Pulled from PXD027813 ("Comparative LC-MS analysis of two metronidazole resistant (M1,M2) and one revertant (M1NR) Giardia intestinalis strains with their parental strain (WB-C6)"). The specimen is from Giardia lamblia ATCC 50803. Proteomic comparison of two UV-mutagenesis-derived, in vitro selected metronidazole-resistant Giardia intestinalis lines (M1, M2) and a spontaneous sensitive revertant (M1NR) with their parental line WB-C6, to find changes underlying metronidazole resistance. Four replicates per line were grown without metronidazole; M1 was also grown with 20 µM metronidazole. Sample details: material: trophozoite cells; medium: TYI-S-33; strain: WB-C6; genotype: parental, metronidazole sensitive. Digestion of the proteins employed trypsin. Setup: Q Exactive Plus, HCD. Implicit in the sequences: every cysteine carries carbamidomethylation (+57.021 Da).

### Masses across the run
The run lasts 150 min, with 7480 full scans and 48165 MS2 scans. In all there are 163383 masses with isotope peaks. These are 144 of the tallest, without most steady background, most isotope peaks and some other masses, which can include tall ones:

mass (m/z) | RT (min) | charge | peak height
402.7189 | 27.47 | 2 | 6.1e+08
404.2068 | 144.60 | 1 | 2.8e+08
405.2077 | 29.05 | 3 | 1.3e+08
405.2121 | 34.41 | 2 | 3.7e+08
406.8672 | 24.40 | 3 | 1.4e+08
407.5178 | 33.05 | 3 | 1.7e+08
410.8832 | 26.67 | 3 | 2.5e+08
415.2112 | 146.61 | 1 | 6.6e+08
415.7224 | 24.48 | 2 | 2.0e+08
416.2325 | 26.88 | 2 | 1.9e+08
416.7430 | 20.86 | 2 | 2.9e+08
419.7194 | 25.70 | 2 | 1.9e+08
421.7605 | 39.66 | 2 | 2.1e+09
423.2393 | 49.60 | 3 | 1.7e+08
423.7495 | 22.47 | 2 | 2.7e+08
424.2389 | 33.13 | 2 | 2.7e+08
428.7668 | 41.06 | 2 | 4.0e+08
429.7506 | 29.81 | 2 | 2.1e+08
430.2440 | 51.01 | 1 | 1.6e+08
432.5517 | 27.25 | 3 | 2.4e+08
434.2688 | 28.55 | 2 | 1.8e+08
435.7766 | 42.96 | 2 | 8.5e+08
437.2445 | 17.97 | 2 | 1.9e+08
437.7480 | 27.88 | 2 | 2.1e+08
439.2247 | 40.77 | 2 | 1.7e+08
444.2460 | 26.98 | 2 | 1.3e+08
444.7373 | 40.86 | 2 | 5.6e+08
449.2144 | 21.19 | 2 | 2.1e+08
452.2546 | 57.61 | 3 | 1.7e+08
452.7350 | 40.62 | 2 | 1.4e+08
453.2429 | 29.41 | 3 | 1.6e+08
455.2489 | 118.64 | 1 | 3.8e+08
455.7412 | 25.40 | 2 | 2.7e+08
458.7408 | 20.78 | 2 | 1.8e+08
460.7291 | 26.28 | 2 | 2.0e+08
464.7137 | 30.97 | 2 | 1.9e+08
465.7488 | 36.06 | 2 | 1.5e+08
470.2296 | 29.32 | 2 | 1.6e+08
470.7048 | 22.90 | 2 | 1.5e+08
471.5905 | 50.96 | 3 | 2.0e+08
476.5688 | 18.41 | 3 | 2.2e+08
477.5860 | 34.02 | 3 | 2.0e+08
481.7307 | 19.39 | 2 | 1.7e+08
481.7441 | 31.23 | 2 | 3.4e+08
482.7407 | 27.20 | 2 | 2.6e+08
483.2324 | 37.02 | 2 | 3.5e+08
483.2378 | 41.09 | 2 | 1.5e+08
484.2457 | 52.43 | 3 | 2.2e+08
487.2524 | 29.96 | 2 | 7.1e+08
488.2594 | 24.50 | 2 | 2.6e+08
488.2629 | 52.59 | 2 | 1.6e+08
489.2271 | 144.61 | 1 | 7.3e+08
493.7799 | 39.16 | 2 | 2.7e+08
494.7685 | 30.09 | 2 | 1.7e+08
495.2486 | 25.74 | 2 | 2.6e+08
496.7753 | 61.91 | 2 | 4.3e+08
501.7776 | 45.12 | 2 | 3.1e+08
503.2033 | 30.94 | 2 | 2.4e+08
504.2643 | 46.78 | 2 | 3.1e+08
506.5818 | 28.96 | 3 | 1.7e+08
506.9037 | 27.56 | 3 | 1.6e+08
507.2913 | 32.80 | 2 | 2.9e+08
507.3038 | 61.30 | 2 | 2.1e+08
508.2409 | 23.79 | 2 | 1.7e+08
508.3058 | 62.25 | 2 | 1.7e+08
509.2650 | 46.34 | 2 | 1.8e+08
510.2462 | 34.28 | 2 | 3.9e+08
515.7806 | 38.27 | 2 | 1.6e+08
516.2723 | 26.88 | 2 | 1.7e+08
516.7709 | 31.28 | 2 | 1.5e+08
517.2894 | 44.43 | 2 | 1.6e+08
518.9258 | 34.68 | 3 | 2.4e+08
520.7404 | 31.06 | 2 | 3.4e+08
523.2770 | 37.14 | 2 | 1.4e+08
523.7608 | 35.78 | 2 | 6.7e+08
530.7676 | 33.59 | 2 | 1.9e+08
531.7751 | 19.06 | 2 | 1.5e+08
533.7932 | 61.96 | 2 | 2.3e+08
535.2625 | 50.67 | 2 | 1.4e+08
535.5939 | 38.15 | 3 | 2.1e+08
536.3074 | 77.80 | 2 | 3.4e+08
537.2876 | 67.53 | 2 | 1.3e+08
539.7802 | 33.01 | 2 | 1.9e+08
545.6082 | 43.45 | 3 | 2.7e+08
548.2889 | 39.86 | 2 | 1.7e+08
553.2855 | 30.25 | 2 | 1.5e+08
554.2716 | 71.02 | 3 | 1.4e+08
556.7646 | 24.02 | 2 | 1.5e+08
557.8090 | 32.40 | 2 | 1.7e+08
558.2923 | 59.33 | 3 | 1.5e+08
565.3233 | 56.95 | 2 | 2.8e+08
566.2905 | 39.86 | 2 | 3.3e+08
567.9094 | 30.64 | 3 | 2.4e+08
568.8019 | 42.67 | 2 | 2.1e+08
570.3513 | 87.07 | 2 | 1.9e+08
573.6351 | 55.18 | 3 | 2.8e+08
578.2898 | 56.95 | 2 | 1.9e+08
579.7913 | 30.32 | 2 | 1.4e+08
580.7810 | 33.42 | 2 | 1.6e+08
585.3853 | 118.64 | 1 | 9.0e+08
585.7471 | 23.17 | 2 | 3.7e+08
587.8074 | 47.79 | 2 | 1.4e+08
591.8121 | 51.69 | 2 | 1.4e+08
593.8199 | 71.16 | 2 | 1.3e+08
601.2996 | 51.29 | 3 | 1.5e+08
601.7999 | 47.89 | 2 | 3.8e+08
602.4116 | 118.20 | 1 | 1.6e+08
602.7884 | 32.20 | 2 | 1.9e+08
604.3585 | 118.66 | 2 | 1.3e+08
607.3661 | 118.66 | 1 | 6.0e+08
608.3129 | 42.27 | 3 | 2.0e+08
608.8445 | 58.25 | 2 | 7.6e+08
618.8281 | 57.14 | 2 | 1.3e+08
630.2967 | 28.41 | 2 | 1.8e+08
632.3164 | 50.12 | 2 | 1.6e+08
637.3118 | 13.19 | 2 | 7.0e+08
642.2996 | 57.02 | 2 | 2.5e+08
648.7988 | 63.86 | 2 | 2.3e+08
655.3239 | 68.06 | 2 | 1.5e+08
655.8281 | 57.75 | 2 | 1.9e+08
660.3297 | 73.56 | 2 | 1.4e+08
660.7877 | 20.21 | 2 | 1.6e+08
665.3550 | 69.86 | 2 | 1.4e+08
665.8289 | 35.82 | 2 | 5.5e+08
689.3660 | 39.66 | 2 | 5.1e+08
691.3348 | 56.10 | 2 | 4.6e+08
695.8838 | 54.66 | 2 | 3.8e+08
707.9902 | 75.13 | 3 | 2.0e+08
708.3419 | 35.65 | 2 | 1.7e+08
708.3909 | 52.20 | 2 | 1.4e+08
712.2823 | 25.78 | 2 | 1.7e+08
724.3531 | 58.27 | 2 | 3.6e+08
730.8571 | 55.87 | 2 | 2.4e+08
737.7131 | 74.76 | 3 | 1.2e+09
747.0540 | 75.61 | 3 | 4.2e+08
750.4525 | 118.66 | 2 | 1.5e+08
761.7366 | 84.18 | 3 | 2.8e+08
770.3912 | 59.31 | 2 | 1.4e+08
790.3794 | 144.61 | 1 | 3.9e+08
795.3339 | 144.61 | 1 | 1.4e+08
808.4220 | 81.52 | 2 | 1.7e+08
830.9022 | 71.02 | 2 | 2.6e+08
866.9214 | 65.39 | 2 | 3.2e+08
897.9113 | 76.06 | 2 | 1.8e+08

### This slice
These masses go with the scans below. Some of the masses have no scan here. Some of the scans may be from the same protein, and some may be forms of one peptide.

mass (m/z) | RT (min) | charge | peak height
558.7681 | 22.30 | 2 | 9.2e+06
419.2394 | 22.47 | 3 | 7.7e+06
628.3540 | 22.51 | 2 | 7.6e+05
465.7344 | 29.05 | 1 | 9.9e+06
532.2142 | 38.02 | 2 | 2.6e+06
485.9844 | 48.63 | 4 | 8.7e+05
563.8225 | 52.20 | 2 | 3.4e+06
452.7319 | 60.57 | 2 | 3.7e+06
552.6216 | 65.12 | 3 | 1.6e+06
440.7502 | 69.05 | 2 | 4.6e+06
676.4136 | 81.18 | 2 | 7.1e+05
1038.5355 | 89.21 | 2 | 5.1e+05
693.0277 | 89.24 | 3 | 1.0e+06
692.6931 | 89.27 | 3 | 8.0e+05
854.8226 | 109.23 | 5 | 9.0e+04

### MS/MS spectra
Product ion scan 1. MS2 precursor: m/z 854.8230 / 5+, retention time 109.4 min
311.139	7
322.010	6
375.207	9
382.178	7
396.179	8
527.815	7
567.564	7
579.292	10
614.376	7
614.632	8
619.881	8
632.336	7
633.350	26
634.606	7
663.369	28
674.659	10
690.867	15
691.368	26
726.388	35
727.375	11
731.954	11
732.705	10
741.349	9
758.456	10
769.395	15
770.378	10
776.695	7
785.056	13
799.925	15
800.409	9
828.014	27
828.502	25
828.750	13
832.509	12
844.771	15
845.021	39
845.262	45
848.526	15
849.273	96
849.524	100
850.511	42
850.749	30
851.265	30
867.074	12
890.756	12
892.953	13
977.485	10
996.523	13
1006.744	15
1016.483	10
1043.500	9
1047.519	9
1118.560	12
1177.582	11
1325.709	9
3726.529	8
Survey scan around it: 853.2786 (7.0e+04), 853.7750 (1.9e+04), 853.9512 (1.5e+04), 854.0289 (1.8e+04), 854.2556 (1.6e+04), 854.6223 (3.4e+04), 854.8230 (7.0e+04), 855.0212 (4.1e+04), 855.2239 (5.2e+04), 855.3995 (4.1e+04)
Assigned peaks:
y5 632.336
y6 +H 769.395
y8 +NI 996.523
y11^2 +GVL 633.350
y12^2 +D 690.867
y13^2 +A 726.388
y14^2 +F 799.925
y16^2 +DA 892.953
y12^2+i 691.368
Sequence: VFDSVHSLFTEEHLKPELQDMDAFADGVLNIHESQLR isolated at M+3
Est. probability: 0.60
Protein: PPi-type phosphoenolpyruvate carboxykinase lobe 2 domain-containing protein (GL50803_00101278, A8BEQ2), if the peptide is right

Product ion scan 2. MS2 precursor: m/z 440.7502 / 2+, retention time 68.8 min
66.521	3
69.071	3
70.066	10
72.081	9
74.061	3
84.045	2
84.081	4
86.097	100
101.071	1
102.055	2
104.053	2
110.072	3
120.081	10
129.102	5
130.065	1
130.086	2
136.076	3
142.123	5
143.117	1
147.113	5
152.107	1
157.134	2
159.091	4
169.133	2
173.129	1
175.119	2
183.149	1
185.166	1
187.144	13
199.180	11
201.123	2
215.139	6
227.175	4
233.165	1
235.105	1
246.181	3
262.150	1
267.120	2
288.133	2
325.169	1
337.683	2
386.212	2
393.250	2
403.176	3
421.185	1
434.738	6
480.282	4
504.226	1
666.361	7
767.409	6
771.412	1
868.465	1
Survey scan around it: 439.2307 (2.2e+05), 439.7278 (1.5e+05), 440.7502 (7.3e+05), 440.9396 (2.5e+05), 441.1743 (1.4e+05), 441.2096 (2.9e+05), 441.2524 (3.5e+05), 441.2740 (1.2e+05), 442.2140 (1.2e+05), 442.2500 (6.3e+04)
Assigned peaks:
y1 +K 147.113
y2 +V 246.181
y3 +F 393.250
y4 +S 480.282
y5 +W 666.361
y6 +T 767.409
b2 +IT 215.139
y1-18 129.102
y1-17 130.086
y5-17^2 325.169
a2 187.144
internal SF 235.105
internal TW 288.133
internal WSF-18 403.176
internal WSF 421.185
imm. V 72.081
imm. T 74.061
imm. K-17 84.081
imm. L/I 86.097
imm. F 120.081
imm. W 159.091
Sequence: ITWSFVK
Est. probability: 0.99
Protein: PPi-type phosphoenolpyruvate carboxykinase lobe 2 domain-containing protein (GL50803_00101278, A8BEQ2)

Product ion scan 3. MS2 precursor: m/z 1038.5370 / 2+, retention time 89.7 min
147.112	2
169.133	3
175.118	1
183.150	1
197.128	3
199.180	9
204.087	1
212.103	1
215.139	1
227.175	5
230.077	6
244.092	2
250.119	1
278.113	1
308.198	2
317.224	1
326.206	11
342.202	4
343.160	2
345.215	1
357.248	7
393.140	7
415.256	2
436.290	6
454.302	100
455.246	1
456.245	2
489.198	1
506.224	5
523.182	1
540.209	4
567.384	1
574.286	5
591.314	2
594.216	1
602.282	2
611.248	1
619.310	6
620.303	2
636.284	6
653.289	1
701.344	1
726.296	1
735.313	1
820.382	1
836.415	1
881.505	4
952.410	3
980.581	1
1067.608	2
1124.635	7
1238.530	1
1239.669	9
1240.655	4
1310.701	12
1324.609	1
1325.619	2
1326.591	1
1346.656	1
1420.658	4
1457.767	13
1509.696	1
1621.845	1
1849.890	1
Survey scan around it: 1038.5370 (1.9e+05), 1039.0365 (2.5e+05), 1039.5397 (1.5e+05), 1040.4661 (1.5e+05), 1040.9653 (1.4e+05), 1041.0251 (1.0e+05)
Assigned peaks:
y1 +K 147.112
y3 +PL 357.248
y4 +P 454.302
y5 +I 567.384
y8 +NEA 881.505
y9 +V 980.581
y10 +S 1067.608
y11 +G 1124.635
y12 +D 1239.669
y13 +A 1310.701
y14 +F 1457.767
y17 +DNY 1849.890
b2 +II 227.175
b3 +D 342.202
b4 +N 456.245
b5 +Y 619.310
b14 1509.696
y4-18 436.290
b5-17 602.282
b7-17 820.382
b13-18 1420.658
a2 199.180
a5 591.314
internal DN 230.077
internal NE 244.092
internal NY-28 250.119
internal NY 278.113
internal IPP 308.198
internal IDN 343.160
internal DNY 393.140
internal IDNY 506.224
internal DNYF 540.209
Sequence: IIDNYFADGSVNEAIPPLK
Est. probability: 0.99
Protein: PPi-type phosphoenolpyruvate carboxykinase lobe 2 domain-containing protein (GL50803_00101278, A8BEQ2)

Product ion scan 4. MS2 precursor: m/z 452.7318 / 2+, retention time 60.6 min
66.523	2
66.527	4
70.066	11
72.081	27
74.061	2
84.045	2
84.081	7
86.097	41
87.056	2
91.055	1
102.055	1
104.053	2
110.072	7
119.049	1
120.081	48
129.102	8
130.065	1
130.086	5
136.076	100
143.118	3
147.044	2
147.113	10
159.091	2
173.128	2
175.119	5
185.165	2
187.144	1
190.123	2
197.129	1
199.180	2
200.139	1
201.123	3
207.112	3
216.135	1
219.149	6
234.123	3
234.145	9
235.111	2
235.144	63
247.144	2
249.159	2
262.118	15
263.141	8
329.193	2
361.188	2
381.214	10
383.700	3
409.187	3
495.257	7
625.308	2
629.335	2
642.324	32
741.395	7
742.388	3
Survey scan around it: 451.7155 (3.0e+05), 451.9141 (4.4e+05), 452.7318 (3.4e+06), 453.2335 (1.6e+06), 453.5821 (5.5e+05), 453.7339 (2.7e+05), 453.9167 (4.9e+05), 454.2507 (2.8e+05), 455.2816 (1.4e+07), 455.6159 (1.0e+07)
Assigned peaks:
y1 +K 147.113
y2 +S 234.145
y3 +F 381.214
y4 +N 495.257
y5 +F 642.324
y6 +V 741.395
b2 +YV 263.141
y1-18 129.102
y1-17 130.086
y2-18 216.135
a2 235.144
internal VF-28 219.149
internal FN-28 234.123
internal VF 247.144
internal FN 262.118
internal VFN 361.188
internal FNF 409.187
imm. V 72.081
imm. K-17 84.081
imm. N 87.056
imm. F 120.081
imm. Y 136.076
Sequence: YVFNFSK
Est. probability: 0.99
Protein: PPi-type phosphoenolpyruvate carboxykinase lobe 2 domain-containing protein (GL50803_00101278, A8BEQ2)

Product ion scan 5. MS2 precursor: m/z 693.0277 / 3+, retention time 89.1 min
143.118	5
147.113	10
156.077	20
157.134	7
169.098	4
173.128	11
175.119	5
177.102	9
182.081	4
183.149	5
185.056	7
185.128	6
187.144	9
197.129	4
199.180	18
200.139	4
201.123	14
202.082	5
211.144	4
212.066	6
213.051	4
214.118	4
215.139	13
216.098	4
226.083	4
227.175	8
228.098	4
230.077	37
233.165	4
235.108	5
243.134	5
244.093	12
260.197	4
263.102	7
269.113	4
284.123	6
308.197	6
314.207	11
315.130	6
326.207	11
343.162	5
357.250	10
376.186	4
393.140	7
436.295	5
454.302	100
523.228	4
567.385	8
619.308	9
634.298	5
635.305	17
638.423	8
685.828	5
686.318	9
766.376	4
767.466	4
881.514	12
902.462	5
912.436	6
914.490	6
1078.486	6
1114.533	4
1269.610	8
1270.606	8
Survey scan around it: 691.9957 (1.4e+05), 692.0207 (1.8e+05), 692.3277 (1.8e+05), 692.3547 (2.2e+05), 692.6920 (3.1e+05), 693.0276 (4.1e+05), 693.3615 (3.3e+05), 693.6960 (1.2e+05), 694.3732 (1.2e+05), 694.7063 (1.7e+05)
Assigned peaks:
y1 +K 147.113
y2 +L 260.197
y3 +P 357.250
y4 +P 454.302
y5 +I 567.385
y6 +A 638.423
y7 +E 767.466
y8 +N 881.514
b2 +II 227.175
b5 +DNY 619.308
b6 +F 766.376
b10-18 1078.486
a2 199.180
a3 314.207
internal ADG 244.093
internal IPP 308.197
internal NEA 315.130
internal IDN 343.162
internal DNY 393.140
Sequence: IIDNYFADGSVNEAIPPLK isolated at M+1
Est. probability: 0.99
Protein: PPi-type phosphoenolpyruvate carboxykinase lobe 2 domain-containing protein (GL50803_00101278, A8BEQ2)

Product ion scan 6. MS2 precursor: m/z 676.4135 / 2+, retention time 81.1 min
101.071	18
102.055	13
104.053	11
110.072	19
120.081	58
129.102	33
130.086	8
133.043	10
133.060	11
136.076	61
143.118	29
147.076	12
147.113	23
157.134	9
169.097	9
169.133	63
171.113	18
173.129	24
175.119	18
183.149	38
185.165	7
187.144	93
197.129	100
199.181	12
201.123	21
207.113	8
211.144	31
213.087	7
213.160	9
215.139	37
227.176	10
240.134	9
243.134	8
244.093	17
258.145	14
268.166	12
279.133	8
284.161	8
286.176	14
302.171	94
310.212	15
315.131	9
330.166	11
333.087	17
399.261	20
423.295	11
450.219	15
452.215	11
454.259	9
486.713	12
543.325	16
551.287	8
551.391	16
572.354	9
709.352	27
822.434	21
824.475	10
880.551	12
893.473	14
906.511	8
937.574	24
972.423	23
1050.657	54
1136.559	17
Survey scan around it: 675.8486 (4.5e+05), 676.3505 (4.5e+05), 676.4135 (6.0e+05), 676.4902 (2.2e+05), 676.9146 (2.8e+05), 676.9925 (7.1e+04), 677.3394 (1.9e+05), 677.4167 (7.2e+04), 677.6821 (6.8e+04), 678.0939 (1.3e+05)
Assigned peaks:
y3 +PVS 302.171
b2 +GI 171.113
b3 +S 258.145
b9 937.574
b10 +L 1050.657
y3-18 284.161
b3-18 240.134
a2 143.118
imm. E 102.055
Sequence: GISLEKPVLLPVS
Est. probability: 0.75
Protein: PPi-type phosphoenolpyruvate carboxykinase lobe 2 domain-containing protein (GL50803_00101278, A8BEQ2), if the peptide is right

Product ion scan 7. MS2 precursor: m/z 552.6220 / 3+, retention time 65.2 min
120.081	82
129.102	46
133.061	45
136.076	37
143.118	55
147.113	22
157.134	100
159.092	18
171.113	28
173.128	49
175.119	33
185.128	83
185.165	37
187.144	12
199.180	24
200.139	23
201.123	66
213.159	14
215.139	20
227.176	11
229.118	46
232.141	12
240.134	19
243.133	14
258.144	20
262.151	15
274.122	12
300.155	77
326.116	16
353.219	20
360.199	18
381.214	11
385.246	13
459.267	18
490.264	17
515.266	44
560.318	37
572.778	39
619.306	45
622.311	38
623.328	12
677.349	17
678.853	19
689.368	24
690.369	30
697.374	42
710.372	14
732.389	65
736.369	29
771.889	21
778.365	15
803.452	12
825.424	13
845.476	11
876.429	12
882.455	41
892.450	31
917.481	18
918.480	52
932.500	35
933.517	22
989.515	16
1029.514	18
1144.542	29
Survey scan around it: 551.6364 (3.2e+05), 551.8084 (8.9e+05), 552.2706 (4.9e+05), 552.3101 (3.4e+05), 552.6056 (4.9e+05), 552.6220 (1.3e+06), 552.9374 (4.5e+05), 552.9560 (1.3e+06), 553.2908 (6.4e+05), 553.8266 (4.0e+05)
Assigned peaks:
y1 +R 175.119
y2 +G 232.141
y3 +Q 360.199
y4 +V 459.267
y5 +T 560.318
y6 +H 697.374
y8 +GQ 882.455
y9 +F 1029.514
y9^2 515.266
y10 +D 1144.542
y10^2 572.778
y11^2 +V 622.311
y12^2 +L 678.853
y13^2 +D 736.369
y14^2 +A 771.889
b2 +IA 185.128
b3 +D 300.155
a2 157.134
internal TV-28 173.128
internal LV-28 185.165
internal TV 201.123
internal LV 213.159
internal DL 229.118
imm. F 120.081
Sequence: IADLVDFGQHTVQGR
Est. probability: 0.99
Protein: Replication factor-a protein (GL50803_0013075, A8BEQ9)

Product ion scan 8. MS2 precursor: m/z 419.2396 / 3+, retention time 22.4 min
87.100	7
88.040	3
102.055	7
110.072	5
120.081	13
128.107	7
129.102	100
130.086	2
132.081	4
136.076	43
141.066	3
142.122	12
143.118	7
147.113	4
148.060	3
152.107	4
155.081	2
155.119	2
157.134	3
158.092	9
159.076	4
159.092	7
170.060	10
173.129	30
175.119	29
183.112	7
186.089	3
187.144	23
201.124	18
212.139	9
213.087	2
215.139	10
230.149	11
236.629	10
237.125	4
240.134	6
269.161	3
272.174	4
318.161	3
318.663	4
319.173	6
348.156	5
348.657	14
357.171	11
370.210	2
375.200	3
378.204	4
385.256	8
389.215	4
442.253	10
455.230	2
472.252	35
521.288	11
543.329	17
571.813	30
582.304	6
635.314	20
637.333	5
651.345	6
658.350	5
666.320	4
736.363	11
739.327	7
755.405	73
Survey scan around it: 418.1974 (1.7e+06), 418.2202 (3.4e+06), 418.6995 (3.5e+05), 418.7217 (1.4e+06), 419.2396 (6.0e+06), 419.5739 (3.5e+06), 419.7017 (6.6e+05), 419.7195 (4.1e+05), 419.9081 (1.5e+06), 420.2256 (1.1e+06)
Assigned peaks:
y1 +R 175.119
y3 +PI 385.256
y5 +GT 543.329
y6 +D 658.350
y7 +P 755.405
y7^2 378.204
y8^2 +K 442.253
y10^2 +GT 521.288
y11^2 +T 571.813
b2 +IT 215.139
y1-17 158.092
a2 187.144
imm. D 88.040
Sequence: ITGTKPDGTPIR
Est. probability: 0.99
Protein: PPi-type phosphoenolpyruvate carboxykinase lobe 2 domain-containing protein (GL50803_00101278, A8BEQ2)

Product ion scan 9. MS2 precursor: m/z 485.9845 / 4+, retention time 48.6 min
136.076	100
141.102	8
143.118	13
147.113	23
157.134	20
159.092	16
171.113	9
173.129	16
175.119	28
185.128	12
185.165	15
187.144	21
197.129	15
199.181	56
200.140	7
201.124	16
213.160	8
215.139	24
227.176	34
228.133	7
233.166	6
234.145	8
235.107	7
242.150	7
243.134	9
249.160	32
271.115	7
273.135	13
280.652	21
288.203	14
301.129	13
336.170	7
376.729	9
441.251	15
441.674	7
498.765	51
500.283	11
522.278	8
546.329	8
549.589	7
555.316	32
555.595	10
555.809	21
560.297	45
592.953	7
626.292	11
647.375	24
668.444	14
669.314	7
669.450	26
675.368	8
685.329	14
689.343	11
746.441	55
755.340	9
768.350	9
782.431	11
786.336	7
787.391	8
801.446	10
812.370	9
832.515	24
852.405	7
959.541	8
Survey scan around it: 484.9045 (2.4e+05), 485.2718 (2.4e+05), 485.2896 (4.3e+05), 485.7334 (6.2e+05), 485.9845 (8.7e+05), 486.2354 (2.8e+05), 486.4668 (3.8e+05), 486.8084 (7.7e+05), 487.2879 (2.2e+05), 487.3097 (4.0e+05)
Assigned peaks:
y1 +R 175.119
y4 +PCK 560.297
y4^2 280.652
y5 +E 689.343
y6 +Y 852.405
y11^2 768.350
y13^3 +LQ 592.953
b9^2 626.292
y5-18^2 336.170
a2 249.160
imm. Y 136.076
imm. W 159.092
Sequence: YLQDRPEWYEPCKR isolated at M+1
Est. probability: 0.85
Protein: PPi-type phosphoenolpyruvate carboxykinase lobe 2 domain-containing protein (GL50803_00101278, A8BEQ2)

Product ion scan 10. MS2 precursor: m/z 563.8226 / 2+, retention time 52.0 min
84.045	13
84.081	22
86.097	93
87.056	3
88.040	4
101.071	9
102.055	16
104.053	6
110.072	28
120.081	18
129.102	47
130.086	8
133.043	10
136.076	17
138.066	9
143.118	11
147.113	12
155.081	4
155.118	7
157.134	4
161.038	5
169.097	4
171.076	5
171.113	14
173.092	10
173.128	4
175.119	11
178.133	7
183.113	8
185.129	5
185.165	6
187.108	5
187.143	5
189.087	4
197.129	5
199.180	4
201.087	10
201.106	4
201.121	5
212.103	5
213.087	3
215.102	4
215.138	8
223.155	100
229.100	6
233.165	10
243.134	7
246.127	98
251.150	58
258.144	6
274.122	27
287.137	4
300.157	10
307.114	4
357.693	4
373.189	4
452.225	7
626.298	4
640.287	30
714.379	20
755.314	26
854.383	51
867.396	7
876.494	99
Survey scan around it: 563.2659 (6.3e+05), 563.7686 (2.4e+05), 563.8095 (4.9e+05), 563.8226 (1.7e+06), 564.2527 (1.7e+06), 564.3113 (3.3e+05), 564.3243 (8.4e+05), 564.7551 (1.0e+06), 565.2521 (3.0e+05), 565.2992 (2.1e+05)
Assigned peaks: nothing assigned
Sequence: none found

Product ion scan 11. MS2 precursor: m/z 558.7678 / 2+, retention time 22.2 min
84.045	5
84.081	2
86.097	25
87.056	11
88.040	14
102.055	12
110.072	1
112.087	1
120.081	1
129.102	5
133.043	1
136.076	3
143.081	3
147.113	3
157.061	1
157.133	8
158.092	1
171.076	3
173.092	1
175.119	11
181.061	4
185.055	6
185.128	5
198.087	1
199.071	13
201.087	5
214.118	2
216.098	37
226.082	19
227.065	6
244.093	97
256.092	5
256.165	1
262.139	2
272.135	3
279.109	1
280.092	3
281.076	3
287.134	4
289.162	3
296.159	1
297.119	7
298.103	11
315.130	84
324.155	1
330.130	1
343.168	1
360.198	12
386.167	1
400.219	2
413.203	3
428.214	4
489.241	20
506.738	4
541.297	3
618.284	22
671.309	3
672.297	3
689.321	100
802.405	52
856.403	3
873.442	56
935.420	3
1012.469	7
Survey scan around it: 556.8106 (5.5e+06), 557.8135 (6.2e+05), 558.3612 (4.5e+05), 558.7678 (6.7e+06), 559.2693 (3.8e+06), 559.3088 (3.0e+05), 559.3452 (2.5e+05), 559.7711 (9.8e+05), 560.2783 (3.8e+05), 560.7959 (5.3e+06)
Assigned peaks:
y1 +R 175.119
y2 +N 289.162
y3 +A 360.198
y4 +E 489.241
y5 +E 618.284
y6 +A 689.321
y7 +I 802.405
y8 +A 873.442
b2 +NE 244.093
b3 +A 315.130
b4 +I 428.214
y1-17 158.092
y2-17 272.135
y3-17 343.168
y6-18 671.309
y6-17 672.297
b2-18 226.082
b2-17 227.065
b3-18 297.119
b3-17 298.103
a1 87.056
a2 216.098
a3 287.134
a4 400.219
internal AI-28 157.133
internal EA-28 173.092
internal AI 185.128
internal EA 201.087
internal AIA 256.165
internal AEE 330.130
imm. E-18 84.045
imm. L/I 86.097
imm. E 102.055
imm. R-17 112.087
Sequence: NEAIAEEANR
Est. probability: 0.99
Protein: PPi-type phosphoenolpyruvate carboxykinase lobe 2 domain-containing protein (GL50803_00101278, A8BEQ2)

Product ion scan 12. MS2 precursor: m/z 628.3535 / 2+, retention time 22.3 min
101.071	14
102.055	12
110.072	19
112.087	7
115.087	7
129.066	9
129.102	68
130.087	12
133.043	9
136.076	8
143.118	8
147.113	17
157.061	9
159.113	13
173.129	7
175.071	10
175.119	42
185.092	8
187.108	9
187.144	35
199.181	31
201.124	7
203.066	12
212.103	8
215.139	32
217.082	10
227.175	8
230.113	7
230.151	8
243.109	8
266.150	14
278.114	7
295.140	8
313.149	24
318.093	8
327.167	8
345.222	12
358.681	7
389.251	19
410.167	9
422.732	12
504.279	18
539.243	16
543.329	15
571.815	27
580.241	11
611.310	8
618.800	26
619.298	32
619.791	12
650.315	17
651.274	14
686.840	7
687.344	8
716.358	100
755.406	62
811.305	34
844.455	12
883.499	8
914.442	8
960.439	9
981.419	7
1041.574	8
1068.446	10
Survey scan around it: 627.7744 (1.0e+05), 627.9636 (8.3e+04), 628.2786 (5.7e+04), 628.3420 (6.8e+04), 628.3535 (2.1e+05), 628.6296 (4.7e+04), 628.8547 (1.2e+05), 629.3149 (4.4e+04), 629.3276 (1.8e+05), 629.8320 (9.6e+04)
Same neutral mass as scan 8, at another charge and at about the same time. Recurring here: scan 8's b2, y1, y5, y7 and y11^2.
Assigned peaks:
y1 +R 175.119
y5 543.329
y7 +PD 755.406
y8 +K 883.499
y10 +GT 1041.574
y11^2 +T 571.815
b2 +IT 215.139
a2 187.144
imm. R-17 112.087
Sequence: ITGTKPDGTPIR
Est. probability: 0.99
Protein: PPi-type phosphoenolpyruvate carboxykinase lobe 2 domain-containing protein (GL50803_00101278, A8BEQ2)

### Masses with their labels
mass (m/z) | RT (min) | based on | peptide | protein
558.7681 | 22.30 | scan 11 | NEAIAEEANR | PPi-type phosphoenolpyruvate carboxykinase lobe 2 domain-containing protein (A8BEQ2)
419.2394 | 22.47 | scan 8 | ITGTKPDGTPIR | PPi-type phosphoenolpyruvate carboxykinase lobe 2 domain-containing protein (A8BEQ2)
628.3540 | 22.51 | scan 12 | ITGTKPDGTPIR | PPi-type phosphoenolpyruvate carboxykinase lobe 2 domain-containing protein (A8BEQ2)
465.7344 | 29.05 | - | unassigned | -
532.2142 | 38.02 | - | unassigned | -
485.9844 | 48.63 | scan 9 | YLQDRPEWYEPCKR isolated at M+1 | PPi-type phosphoenolpyruvate carboxykinase lobe 2 domain-containing protein (A8BEQ2)
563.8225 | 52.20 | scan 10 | unassigned | -
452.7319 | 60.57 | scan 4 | YVFNFSK | PPi-type phosphoenolpyruvate carboxykinase lobe 2 domain-containing protein (A8BEQ2)
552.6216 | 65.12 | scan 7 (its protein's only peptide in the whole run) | IADLVDFGQHTVQGR | Replication factor-a protein (A8BEQ9) (rests on one peptide)
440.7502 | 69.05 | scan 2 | ITWSFVK | PPi-type phosphoenolpyruvate carboxykinase lobe 2 domain-containing protein (A8BEQ2)
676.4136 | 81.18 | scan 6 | GISLEKPVLLPVS (uncertain) | PPi-type phosphoenolpyruvate carboxykinase lobe 2 domain-containing protein (A8BEQ2), if the peptide is right
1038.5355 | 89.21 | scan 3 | IIDNYFADGSVNEAIPPLK | PPi-type phosphoenolpyruvate carboxykinase lobe 2 domain-containing protein (A8BEQ2)
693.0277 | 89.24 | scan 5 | IIDNYFADGSVNEAIPPLK isolated at M+1 | PPi-type phosphoenolpyruvate carboxykinase lobe 2 domain-containing protein (A8BEQ2)
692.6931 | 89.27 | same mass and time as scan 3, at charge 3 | IIDNYFADGSVNEAIPPLK | PPi-type phosphoenolpyruvate carboxykinase lobe 2 domain-containing protein (A8BEQ2)
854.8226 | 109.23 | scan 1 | VFDSVHSLFTEEHLKPELQDMDAFADGVLNIHESQLR isolated at M+3 (uncertain) | PPi-type phosphoenolpyruvate carboxykinase lobe 2 domain-containing protein (A8BEQ2), if the peptide is right

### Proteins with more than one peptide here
- Scans 2, 3, 4, 5, 8, 9, 11 and 12: 6 peptides of PPi-type phosphoenolpyruvate carboxykinase lobe 2 domain-containing protein (GL50803_00101278, A8BEQ2). These scans cover residues 942-953, 959-972, 1149-1155, 1198-1216 and 1273-1289 of its 1330 residues. Scans 1 and 6 may belong here too.